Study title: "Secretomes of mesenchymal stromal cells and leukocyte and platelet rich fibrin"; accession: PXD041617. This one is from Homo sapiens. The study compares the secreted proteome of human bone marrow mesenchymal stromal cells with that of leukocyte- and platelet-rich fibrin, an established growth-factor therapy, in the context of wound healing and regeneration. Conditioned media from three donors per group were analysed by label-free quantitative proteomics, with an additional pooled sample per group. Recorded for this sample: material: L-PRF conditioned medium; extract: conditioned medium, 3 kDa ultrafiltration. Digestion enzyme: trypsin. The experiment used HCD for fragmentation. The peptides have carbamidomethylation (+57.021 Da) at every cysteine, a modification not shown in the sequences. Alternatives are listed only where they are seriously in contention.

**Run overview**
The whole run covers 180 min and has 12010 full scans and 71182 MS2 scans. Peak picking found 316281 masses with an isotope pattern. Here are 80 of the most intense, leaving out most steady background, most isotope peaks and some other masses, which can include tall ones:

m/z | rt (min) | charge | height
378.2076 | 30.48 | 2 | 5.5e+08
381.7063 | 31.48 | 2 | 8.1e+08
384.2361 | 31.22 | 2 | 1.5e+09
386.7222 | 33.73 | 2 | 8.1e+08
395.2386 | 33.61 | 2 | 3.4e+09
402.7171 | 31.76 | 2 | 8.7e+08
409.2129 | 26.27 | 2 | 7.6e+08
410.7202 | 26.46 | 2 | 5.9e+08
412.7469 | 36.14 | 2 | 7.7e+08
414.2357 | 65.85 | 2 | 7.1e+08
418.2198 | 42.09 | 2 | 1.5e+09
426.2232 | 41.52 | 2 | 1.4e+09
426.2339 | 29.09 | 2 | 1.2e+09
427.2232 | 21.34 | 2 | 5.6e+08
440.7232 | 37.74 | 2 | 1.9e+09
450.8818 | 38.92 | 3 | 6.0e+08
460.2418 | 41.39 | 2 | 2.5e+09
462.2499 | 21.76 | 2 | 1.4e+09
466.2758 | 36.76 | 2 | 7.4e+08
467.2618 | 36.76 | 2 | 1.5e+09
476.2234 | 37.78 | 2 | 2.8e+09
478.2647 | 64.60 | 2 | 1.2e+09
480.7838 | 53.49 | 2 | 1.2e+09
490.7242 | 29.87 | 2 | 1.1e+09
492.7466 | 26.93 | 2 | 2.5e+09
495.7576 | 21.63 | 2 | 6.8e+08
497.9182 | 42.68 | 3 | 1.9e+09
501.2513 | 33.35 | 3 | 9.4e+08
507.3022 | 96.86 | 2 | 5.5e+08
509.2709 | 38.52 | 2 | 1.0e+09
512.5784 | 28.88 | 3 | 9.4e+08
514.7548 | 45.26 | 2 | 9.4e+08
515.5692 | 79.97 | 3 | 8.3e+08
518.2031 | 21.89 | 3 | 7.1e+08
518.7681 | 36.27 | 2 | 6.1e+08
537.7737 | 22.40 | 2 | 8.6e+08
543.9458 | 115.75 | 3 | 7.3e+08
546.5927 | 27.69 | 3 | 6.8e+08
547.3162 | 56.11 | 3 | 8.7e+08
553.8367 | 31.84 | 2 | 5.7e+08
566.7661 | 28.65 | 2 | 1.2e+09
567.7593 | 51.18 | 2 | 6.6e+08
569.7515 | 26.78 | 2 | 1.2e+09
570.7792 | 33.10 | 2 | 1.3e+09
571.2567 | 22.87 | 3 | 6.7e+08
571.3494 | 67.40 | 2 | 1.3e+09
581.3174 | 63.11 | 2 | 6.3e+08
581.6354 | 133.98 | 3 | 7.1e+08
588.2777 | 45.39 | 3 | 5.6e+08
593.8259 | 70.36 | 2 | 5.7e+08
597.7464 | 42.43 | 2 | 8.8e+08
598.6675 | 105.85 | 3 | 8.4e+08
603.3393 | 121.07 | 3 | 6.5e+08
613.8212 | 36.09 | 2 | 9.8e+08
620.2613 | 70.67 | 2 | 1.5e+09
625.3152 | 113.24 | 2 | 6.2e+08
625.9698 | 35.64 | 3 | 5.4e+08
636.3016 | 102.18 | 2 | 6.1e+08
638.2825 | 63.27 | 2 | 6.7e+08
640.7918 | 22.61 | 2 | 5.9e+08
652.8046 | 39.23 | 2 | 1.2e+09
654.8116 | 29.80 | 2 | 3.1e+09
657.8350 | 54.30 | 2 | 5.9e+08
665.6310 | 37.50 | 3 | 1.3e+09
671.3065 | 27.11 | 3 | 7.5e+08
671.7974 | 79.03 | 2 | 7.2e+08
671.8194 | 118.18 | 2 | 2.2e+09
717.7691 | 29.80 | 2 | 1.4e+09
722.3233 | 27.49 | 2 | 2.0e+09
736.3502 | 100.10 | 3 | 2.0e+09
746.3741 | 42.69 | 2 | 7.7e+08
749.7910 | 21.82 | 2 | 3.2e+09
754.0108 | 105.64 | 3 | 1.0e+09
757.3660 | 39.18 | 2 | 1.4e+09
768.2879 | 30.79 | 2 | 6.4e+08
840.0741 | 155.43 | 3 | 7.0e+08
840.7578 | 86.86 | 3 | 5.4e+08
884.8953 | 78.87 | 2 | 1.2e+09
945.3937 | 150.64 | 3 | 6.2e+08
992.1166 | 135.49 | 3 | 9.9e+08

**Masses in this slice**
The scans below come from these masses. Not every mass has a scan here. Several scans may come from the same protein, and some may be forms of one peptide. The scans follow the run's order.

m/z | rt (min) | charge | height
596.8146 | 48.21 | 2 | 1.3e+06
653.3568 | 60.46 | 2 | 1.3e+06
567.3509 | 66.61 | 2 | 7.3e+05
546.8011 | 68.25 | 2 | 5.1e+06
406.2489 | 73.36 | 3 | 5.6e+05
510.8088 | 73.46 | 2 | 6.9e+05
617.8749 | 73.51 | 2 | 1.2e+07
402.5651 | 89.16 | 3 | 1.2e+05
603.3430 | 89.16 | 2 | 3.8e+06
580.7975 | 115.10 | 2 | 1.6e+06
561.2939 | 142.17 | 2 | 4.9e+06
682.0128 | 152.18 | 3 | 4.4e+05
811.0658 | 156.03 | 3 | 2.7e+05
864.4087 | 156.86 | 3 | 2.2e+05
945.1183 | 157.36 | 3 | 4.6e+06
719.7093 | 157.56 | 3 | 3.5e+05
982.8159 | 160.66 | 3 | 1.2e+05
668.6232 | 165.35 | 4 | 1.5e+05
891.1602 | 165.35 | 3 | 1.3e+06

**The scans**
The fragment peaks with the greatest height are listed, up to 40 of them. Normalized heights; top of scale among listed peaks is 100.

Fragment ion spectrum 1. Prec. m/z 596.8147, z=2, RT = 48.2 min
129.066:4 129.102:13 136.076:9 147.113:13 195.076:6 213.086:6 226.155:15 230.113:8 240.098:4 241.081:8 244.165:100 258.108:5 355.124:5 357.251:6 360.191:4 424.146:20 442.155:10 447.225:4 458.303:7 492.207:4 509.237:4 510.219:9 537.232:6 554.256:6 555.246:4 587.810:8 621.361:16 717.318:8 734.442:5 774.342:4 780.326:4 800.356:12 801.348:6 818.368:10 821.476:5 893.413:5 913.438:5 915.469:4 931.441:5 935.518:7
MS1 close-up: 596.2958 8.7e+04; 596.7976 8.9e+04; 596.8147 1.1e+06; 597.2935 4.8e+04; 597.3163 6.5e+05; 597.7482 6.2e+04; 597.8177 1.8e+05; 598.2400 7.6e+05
Ions assigned: 129.102 is y1-H2O, 136.076 is immonium Y, 147.113 is y1, 226.155 is y2-H2O, 230.113 is a2, 240.098 is b2-H2O, 241.081 is b2-NH3, 244.165 is y2, 258.108 is b2, 355.124 is b3-NH3, 357.251 is y3, 442.155 is b4-NH3, 554.256 is b5-H2O, 555.246 is b5-NH3, 587.810 is prec-H2O++, 621.361 is y5, 717.318 is b6-H2O, 734.442 is y6, 818.368 is b7-H2O, 821.476 is y7, 935.518 is y8
Best candidate: QENSLYTIPK
Probability: 99%
Source protein: Platelet glycoprotein Ib alpha chain (GP1BA, P07359)

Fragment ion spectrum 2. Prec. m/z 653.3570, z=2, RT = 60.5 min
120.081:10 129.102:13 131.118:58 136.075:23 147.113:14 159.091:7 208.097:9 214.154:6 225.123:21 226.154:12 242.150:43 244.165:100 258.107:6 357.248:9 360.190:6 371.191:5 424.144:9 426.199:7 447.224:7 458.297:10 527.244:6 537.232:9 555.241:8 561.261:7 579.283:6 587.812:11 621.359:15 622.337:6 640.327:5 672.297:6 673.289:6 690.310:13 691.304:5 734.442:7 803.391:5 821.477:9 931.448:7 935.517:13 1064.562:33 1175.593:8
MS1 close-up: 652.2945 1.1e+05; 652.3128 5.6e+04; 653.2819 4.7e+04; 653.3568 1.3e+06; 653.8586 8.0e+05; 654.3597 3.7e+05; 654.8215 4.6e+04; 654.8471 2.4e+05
Against scan 1, the neutral mass is about 113.08 Da heavier. Recurring here: that scan's y1, y2, y3, y5, y6, y7 and y8. Moved by the same mass: that scan's b2 to 371.191 (b3 here).
Ions assigned: 129.102 is y1-H2O, 136.075 is immonium Y, 147.113 is y1, 214.154 is a2, 225.123 is b2-NH3, 226.154 is y2-H2O, 242.150 is b2, 244.165 is y2, 258.107 is int. QE, 357.248 is y3, 371.191 is b3, 458.297 is y4, 555.241 is b5-NH3, 587.812 is y10-H2O++, 621.359 is y5, 734.442 is y6, 821.477 is y7, 931.448 is b8-H2O, 935.517 is y8, 1064.562 is y9, 1175.593 is y10-NH3
Best candidate: LQENSLYTIPK
Probability: 99%
Source protein: Platelet glycoprotein Ib alpha chain (GP1BA, P07359)

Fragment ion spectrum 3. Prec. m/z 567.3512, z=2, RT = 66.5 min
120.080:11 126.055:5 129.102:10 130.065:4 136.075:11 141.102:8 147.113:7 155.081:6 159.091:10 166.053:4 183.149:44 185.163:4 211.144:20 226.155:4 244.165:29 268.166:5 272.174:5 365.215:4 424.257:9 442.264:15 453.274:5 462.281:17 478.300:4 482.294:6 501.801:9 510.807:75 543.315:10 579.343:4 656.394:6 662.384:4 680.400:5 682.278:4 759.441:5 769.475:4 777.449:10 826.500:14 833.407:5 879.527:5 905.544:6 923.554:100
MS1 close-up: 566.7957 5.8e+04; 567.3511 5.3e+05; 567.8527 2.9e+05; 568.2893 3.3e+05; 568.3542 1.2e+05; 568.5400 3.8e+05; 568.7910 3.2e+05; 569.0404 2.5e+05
Ions assigned: 129.102 is y1-H2O, 147.113 is y1, 155.081 is int. PG, 183.149 is a2, 211.144 is b2, 226.155 is y2-H2O, 244.165 is y2, 268.166 is int. PGL, 365.215 is b4, 424.257 is y4-H2O, 442.264 is y4, 453.274 is y9-H2O++, 462.281 is y9++, 478.300 is b5, 482.294 is int. PGLLT, 501.801 is y10-H2O++, 510.807 is y10++, 543.315 is y5, 656.394 is y6, 769.475 is y7, 826.500 is y8, 905.544 is y9-H2O, 923.554 is y9
Best candidate: LPPGLLTPTPK
Probability: 99%
Source protein: Platelet glycoprotein Ib alpha chain (GP1BA, P07359)

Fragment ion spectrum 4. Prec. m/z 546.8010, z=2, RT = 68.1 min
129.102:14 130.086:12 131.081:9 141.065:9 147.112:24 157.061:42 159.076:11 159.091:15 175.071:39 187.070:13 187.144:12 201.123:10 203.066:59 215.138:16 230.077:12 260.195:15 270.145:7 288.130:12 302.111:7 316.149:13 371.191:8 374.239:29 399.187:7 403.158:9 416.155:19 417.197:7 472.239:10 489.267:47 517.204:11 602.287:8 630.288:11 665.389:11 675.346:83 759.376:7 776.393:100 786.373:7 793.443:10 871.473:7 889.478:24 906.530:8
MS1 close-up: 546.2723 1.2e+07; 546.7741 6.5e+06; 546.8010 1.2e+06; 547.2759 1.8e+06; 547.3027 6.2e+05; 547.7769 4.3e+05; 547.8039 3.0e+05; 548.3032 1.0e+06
Ions assigned: 129.102 is y1-H2O, 130.086 is y1-NH3, 147.112 is y1, 159.076 is a2, 187.070 is b2, 260.195 is y2, 665.389 is y5, 793.443 is y6, 906.530 is y7
Best candidate: GELQELYLK
Probability: 90%
Source protein: Platelet glycoprotein Ib alpha chain (GP1BA, P07359)

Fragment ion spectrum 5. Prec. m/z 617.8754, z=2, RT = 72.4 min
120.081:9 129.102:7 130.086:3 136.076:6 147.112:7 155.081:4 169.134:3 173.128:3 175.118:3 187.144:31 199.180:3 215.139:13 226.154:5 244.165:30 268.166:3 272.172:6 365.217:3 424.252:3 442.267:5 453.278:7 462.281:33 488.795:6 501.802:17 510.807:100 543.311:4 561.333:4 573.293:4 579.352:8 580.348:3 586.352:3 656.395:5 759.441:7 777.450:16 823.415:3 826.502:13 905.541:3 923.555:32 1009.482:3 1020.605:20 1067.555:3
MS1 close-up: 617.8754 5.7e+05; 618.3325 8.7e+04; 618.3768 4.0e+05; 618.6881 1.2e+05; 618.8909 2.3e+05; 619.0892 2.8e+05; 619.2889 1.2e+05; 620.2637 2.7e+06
Against scan 3, the neutral mass is about 101.05 Da heavier. The peaks in common include scan 3's y2, y4, y5, y6, y8, y9, y9++ and y10++. Moved by the same mass: scan 3's b5 to 579.352 (b6 here).
Ions assigned: 129.102 is y1-H2O, 130.086 is y1-NH3, 147.112 is y1, 155.081 is int. PG, 187.144 is a2, 215.139 is b2, 226.154 is y2-H2O, 244.165 is y2, 268.166 is int. PGL, 365.217 is int. LPPG, 424.252 is y4-H2O, 442.267 is y4, 453.278 is y9-H2O++, 462.281 is y9++, 501.802 is y10-H2O++, 510.807 is y10++, 543.311 is y5, 561.333 is b6-H2O, 579.352 is b6, 656.395 is y6, 826.502 is y8, 905.541 is y9-H2O, 923.555 is y9, 1020.605 is y10
Best candidate: TLPPGLLTPTPK
Probability: 99%
Source protein: Platelet glycoprotein Ib alpha chain (GP1BA, P07359)

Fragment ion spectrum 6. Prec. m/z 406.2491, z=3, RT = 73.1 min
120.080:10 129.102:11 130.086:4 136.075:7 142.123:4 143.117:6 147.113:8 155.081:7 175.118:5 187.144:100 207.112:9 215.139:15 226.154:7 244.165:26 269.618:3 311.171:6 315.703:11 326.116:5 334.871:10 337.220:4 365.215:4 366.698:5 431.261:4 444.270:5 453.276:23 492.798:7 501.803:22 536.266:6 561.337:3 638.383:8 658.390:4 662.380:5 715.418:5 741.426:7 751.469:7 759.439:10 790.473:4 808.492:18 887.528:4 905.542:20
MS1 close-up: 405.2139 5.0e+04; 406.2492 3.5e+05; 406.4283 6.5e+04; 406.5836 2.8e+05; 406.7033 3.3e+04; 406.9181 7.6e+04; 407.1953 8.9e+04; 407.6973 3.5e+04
Ions assigned: 129.102 is y1-H2O, 130.086 is y1-NH3, 147.113 is y1, 155.081 is int. PG, 187.144 is a2, 215.139 is b2, 226.154 is y2-H2O, 244.165 is y2, 334.871 is y10+++, 365.215 is int. LPPG, 444.270 is y9-H2O++, 453.276 is y9++, 492.798 is y10-H2O++, 501.803 is y10++, 561.337 is b6-H2O, 638.383 is y6, 751.469 is y7, 808.492 is y8, 887.528 is y9-H2O, 905.542 is y9
Best candidate: TLPPGLLT(-h2o)PTPK
Probability: 45%
Close rivals: TLPPGLLTPT(-h2o)PK (confidence 45%)
The fragments leave the site open.
Source protein: Platelet glycoprotein Ib alpha chain (GP1BA, P07359)

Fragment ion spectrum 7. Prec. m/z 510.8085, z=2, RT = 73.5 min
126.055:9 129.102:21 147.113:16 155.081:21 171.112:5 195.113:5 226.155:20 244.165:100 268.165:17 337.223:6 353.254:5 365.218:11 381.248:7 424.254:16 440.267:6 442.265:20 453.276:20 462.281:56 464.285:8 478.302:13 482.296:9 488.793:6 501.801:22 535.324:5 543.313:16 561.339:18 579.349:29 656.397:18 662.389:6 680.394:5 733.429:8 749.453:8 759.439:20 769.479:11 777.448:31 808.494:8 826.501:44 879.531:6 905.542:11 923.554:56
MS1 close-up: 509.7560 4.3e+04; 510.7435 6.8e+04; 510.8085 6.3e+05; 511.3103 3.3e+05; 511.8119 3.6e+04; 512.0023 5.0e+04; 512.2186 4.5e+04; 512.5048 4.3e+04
Compared with scan 3, the neutral mass is about 113.09 Da lighter. Shared peaks include scan 3's y2, y4, y5, y6, y7, y8, y9 and y9++. Shifted by that mass: that scan's b5 to 365.218 (b4 here).
Ions assigned: 129.102 is y1-H2O, 147.113 is y1, 155.081 is int. PG, 171.112 is int. GL, 195.113 is b2, 226.155 is y2-H2O, 244.165 is y2, 268.165 is int. PGL, 337.223 is a4, 365.218 is b4, 381.248 is int. PGLL, 424.254 is y4-H2O, 442.265 is y4, 453.276 is y9-H2O++, 462.281 is y9++, 478.302 is b5, 482.296 is int. PGLLT, 501.801 is prec-H2O++, 543.313 is y5, 561.339 is b6-H2O, 579.349 is b6, 656.397 is y6, 749.453 is a8, 759.439 is b8-H2O, 769.479 is y7, 777.448 is b8, 808.494 is y8-H2O, 826.501 is y8, 905.542 is y9-H2O, 923.554 is y9
Best candidate: PPGLLTPTPK
Probability: 99%
Source protein: Platelet glycoprotein Ib alpha chain (GP1BA, P07359)

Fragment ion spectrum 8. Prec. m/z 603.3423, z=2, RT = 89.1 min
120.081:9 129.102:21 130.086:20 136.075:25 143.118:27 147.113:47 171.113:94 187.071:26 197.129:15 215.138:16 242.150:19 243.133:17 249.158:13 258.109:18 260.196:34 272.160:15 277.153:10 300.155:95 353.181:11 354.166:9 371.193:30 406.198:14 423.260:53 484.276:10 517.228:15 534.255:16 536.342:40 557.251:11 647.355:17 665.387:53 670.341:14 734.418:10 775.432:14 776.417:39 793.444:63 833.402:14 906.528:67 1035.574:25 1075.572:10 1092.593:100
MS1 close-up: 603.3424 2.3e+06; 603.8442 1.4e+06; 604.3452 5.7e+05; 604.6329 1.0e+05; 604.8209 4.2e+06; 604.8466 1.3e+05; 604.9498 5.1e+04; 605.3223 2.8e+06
Relative to scan 4, this peptide measures about 113.08 Da heavier. The peaks in common include scan 4's y1, y2, y5, y6 and y7. Moved by the same mass: scan 4's b2 to 300.155 (b3 here).
Ions assigned: 129.102 is y1-H2O, 130.086 is y1-NH3, 136.075 is immonium Y, 143.118 is a2, 147.113 is y1, 171.113 is b2, 187.071 is int. GE, 215.138 is int. EL-CO, 242.150 is int. LQ, 243.133 is int. EL, 249.158 is int. LY-CO, 258.109 is int. QE, 260.196 is y2, 272.160 is a3, 277.153 is int. LY, 300.155 is b3, 353.181 is int. ELQ-H2O, 371.193 is int. ELQ, 406.198 is int. ELY, 423.260 is y3, 484.276 is int. LQEL, 534.255 is int. QELY, 536.342 is y4, 665.387 is y5, 670.341 is b6, 775.432 is y6-H2O, 776.417 is y6-NH3, 793.444 is y6, 906.528 is y7, 1035.574 is y8, 1075.572 is y9-NH3, 1092.593 is y9
Best candidate: LGELQELYLK
Probability: 99%
Source protein: Platelet glycoprotein Ib alpha chain (GP1BA, P07359)

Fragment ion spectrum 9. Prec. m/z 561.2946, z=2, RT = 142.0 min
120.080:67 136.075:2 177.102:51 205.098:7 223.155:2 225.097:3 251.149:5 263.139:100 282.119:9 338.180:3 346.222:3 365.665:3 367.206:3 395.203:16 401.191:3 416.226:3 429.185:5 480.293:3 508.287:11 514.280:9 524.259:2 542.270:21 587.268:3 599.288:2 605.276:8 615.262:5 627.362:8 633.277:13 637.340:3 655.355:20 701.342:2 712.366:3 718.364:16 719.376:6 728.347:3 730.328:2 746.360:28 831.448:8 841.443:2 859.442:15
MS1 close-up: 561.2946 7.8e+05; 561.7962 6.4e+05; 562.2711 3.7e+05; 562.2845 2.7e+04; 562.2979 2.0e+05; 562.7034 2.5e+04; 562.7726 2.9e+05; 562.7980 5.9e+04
Ions assigned: 120.080 is immonium F, 177.102 is a2, 205.098 is b2, 223.155 is int. HL-CO, 225.097 is int. SH, 251.149 is int. HL, 263.139 is y2, 282.119 is int. GSH, 338.180 is int. SHL, 395.203 is int. GSHL, 429.185 is int. FGSH, 615.262 is b6-H2O, 633.277 is b6, 718.364 is a7, 728.347 is b7-H2O, 746.360 is b7, 831.448 is a8, 859.442 is b8
Best candidate: GFFGSHLLPF
Probability: 40%
Source protein: Platelet glycoprotein Ib alpha chain (GP1BA, P07359), if the peptide is right

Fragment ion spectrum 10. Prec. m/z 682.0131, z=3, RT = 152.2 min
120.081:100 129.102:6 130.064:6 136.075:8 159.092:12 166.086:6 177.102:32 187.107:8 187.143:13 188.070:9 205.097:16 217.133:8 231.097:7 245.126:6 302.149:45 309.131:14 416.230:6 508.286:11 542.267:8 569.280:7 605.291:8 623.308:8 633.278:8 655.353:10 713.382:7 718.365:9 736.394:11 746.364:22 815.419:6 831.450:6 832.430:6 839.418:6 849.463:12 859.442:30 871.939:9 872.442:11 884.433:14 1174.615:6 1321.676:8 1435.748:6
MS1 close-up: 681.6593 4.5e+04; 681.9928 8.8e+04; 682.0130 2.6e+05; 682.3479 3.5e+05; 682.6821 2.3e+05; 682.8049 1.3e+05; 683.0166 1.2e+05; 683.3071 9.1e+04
Ions assigned: 120.081 is immonium F, 159.092 is immonium W, 177.102 is a2, 205.097 is b2, 217.133 is int. PF-CO, 245.126 is int. PF, 302.149 is y2, 309.131 is int. HGN, 633.278 is b6, 713.382 is int. PFAFLH, 718.365 is a7, 746.364 is b7, 831.450 is a8, 859.442 is b8, 871.939 is b16++, 872.442 is b16++ 13C, 1174.615 is b11, 1321.676 is b12
Best candidate: GFFGSHLLPFAFLHGNPW
Probability: 90%
Source protein: Platelet glycoprotein Ib alpha chain (GP1BA, P07359)

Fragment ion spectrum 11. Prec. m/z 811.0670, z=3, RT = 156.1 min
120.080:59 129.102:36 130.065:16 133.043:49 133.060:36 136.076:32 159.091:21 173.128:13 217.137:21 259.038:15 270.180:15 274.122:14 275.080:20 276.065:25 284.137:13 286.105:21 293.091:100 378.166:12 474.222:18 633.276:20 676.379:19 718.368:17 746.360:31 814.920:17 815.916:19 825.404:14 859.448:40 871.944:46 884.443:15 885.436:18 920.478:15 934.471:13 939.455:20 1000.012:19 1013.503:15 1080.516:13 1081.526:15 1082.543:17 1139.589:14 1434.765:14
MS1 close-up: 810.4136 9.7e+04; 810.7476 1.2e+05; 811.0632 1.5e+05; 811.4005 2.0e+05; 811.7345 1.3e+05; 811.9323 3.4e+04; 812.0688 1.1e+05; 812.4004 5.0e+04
Against scan 10, this peptide measures about 387.16 Da heavier. The peaks in common include that scan's b6, b7, b8 and b16++.
Ions assigned: 120.080 is immonium F, 133.043 is immonium C(cam), 133.060 is y1, 159.091 is immonium W, 274.122 is int. LC, 275.080 is y2-H2O, 276.065 is y2-NH3, 284.137 is int. PW, 293.091 is y2, 633.276 is b6, 718.368 is a7, 746.360 is b7, 814.920 is b15++, 859.448 is b8, 871.944 is b16++, 920.478 is b17++, 1013.503 is b18++, 1434.765 is b13
Best candidate: GFFGSHLLPFAFLHGNPWLCN
Probability: 99%
Source protein: Platelet glycoprotein Ib alpha chain (GP1BA, P07359)

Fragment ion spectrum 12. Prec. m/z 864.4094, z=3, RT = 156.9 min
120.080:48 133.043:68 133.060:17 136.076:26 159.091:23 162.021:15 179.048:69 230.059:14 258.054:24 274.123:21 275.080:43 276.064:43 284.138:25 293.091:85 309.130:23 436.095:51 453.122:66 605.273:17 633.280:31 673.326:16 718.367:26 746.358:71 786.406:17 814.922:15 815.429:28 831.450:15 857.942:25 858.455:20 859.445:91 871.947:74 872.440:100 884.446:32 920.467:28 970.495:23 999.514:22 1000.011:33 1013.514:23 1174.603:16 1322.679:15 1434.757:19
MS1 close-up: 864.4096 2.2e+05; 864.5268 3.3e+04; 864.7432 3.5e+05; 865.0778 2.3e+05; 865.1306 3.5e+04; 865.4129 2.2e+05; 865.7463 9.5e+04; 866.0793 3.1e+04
Compared with scan 11, this peptide measures about 160.03 Da heavier. Recurring here: scan 11's b6, b7, b8, b13, b15++, b16++, b17++ and b18++. Moved by the same mass: that scan's y1 to 293.091 (y2 here), y2 to 453.122 (y3 here).
Ions assigned: 120.080 is immonium F, 133.043 is immonium C(cam), 159.091 is immonium W, 179.048 is y1, 274.123 is int. LC, 275.080 is y2-H2O, 276.064 is y2-NH3, 284.138 is int. PW, 293.091 is y2, 309.130 is int. HGN, 436.095 is y3-NH3, 453.122 is y3, 633.280 is b6, 718.367 is a7, 746.358 is b7, 786.406 is b14++, 814.922 is b15++, 815.429 is b15++ 13C, 831.450 is a8, 859.445 is b8, 871.947 is b16++, 920.467 is b17++, 1013.514 is b18++, 1174.603 is b11, 1434.757 is b13
Best candidate: GFFGSHLLPFAFLHGNPWLCNC
Probability: 99%
Source protein: Platelet glycoprotein Ib alpha chain (GP1BA, P07359)

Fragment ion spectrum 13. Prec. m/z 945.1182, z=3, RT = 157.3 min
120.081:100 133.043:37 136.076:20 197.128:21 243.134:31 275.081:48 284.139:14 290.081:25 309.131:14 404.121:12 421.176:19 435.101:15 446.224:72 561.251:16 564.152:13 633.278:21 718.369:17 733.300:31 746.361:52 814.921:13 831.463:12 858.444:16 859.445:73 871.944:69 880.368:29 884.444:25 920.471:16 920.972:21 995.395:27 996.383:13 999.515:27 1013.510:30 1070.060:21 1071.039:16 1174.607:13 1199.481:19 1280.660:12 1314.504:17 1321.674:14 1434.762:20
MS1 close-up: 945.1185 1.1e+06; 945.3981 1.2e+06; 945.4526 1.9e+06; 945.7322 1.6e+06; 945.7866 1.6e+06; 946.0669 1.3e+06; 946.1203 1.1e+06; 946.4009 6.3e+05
Against scan 12, the neutral mass is about 242.13 Da heavier. Recurring here: that scan's b7, b8, b11, b13, b15++, b16++, b17++ and b18++. Shifted by that mass: that scan's y1 to 421.176 (y3 here).
Ions assigned: 120.081 is immonium F, 133.043 is immonium C(cam), 243.134 is y2-H2O, 275.081 is int. CN, 284.139 is int. PW, 290.081 is int. CE, 309.131 is int. HGN, 404.121 is int. NCE, 421.176 is y3, 564.152 is int. CNCE, 633.278 is b6, 718.369 is a7, 746.361 is b7, 814.921 is b15++, 859.445 is b8, 871.944 is b16++, 920.471 is b17++, 920.972 is b17++ 13C, 1013.510 is b18++, 1070.060 is b19++, 1174.607 is b11, 1321.674 is b12, 1434.762 is b13
Best candidate: GFFGSHLLPFAFLHGNPWLCNCEI
Probability: 99%
Source protein: Platelet glycoprotein Ib alpha chain (GP1BA, P07359)

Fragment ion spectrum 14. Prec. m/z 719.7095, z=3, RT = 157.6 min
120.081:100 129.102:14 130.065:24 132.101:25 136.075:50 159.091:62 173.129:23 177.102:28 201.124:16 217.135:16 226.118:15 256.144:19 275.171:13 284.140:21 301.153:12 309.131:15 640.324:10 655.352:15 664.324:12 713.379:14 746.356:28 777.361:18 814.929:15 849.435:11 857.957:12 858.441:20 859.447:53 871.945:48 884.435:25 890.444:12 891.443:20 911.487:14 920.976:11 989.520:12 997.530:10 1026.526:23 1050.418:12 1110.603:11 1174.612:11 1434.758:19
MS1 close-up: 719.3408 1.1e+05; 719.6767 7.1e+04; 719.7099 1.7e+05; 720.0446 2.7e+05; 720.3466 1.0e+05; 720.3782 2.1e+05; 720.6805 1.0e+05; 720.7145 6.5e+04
Relative to scan 10, this peptide measures about 113.09 Da heavier. Shared peaks include that scan's b7, b8, b11 and b16++. Shifted by that mass: that scan's b12 to 1434.758 (b13 here).
Ions assigned: 120.081 is immonium F, 132.101 is y1, 159.091 is immonium W, 177.102 is a2, 256.144 is int. PW-CO, 284.140 is int. PW, 309.131 is int. HGN, 713.379 is int. PFAFLH, 746.356 is b7, 814.929 is b15++, 859.447 is b8, 871.945 is b16++, 1174.612 is b11, 1434.758 is b13
Best candidate: GFFGSHLLPFAFLHGNPWL
Probability: 70%
Source protein: Platelet glycoprotein Ib alpha chain (GP1BA, P07359), if the peptide is right

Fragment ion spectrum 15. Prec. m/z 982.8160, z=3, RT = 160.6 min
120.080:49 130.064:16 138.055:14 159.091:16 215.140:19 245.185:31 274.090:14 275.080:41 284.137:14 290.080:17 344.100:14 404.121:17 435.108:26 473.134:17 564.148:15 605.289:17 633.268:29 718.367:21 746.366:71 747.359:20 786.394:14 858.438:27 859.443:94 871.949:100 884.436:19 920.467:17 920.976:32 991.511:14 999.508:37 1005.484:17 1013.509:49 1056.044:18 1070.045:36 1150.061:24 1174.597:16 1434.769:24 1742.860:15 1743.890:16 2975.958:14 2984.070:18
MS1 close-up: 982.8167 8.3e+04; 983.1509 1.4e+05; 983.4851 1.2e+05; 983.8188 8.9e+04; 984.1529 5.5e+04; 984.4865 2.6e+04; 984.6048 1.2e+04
Against scan 13, this peptide measures about 113.09 Da heavier. Recurring here: that scan's b7, b8, b11, b13, b16++, b17++, b18++ and b19++.
Ions assigned: 120.080 is immonium F, 159.091 is immonium W, 245.185 is y2, 275.080 is int. CN, 284.137 is int. PW, 290.080 is int. CE, 404.121 is int. NCE, 435.108 is int. CNC, 564.148 is int. CNCE, 633.268 is b6, 718.367 is a7, 746.366 is b7, 859.443 is b8, 871.949 is b16++, 920.467 is b17++, 920.976 is b17++ 13C, 1013.509 is b18++, 1070.045 is b19++, 1150.061 is b20++, 1174.597 is b11, 1434.769 is b13, 1742.860 is b16
Best candidate: GFFGSHLLPFAFLHGNPWLCNCEIL
Probability: 90%
Source protein: Platelet glycoprotein Ib alpha chain (GP1BA, P07359)

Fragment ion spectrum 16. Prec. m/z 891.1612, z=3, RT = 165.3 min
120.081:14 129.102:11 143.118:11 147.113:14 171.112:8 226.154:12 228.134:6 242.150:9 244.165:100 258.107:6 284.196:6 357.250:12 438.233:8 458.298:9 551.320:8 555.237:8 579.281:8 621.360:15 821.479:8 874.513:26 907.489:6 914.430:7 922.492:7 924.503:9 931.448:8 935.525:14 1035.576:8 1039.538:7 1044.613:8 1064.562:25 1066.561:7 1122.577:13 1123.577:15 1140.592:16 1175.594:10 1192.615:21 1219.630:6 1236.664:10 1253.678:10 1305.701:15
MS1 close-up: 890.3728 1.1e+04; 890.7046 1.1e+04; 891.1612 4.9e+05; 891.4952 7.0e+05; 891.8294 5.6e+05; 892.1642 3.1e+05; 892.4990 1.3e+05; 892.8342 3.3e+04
Against scan 2, this peptide measures about 1365.76 Da heavier. Recurring here: scan 2's y1, y2, y3, y4, y5, y7, y8 and y9.
Ions assigned: 129.102 is y1-H2O, 143.118 is a2, 147.113 is y1, 171.112 is b2, 226.154 is y2-H2O, 228.134 is int. LN, 242.150 is int. LQ, 244.165 is y2, 258.107 is int. QE, 284.196 is b3, 357.250 is y3, 438.233 is b5-NH3, 458.298 is y4, 551.320 is b6-NH3, 621.360 is y5, 821.479 is y7, 907.489 is b9-NH3, 922.492 is y16-NH3++, 924.503 is b9, 935.525 is y8, 1039.538 is b10, 1064.562 is y9, 1122.577 is b11-H2O, 1123.577 is b11-NH3, 1140.592 is b11, 1175.594 is y10-NH3, 1192.615 is y10, 1236.664 is b12-NH3, 1253.678 is b12, 1305.701 is y11
Best candidate: GLLNGLENLDTLLLQENSLYTIPK
Probability: 99%
Source protein: Platelet glycoprotein Ib alpha chain (GP1BA, P07359)

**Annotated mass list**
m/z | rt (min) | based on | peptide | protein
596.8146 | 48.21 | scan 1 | QENSLYTIPK | GP1BA
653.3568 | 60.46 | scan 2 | LQENSLYTIPK | GP1BA
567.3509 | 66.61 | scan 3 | LPPGLLTPTPK | GP1BA
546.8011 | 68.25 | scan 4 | GELQELYLK | GP1BA
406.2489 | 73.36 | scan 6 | TLPPGLLT(-h2o)PTPK (site uncertain) | GP1BA
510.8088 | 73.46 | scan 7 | PPGLLTPTPK | GP1BA
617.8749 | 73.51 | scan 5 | TLPPGLLTPTPK | GP1BA
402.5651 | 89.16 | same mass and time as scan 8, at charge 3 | LGELQELYLK | GP1BA
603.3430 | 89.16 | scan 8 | LGELQELYLK | GP1BA
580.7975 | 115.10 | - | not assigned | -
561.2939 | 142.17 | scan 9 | GFFGSHLLPF (only a guess) | GP1BA, if the peptide is right
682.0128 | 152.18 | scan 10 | GFFGSHLLPFAFLHGNPW | GP1BA
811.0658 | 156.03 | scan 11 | GFFGSHLLPFAFLHGNPWLCN | GP1BA
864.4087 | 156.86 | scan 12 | GFFGSHLLPFAFLHGNPWLCNC | GP1BA
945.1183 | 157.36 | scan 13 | GFFGSHLLPFAFLHGNPWLCNCEI | GP1BA
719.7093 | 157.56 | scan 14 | GFFGSHLLPFAFLHGNPWL (uncertain) | GP1BA, if the peptide is right
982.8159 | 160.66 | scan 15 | GFFGSHLLPFAFLHGNPWLCNCEIL | GP1BA
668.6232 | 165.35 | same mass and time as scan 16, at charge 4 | GLLNGLENLDTLLLQENSLYTIPK | GP1BA
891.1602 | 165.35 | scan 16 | GLLNGLENLDTLLLQENSLYTIPK | GP1BA

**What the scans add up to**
- Scans 1, 2, 3, 4, 5, 6, 7, 8, 10, 11, 12, 13, 15 and 16: 13 peptides of Platelet glycoprotein Ib alpha chain (GP1BA, P07359). These scans cover residues 139-148, 154-165 and 182-230 of its 652 residues. Scans 9 and 14 may belong here too.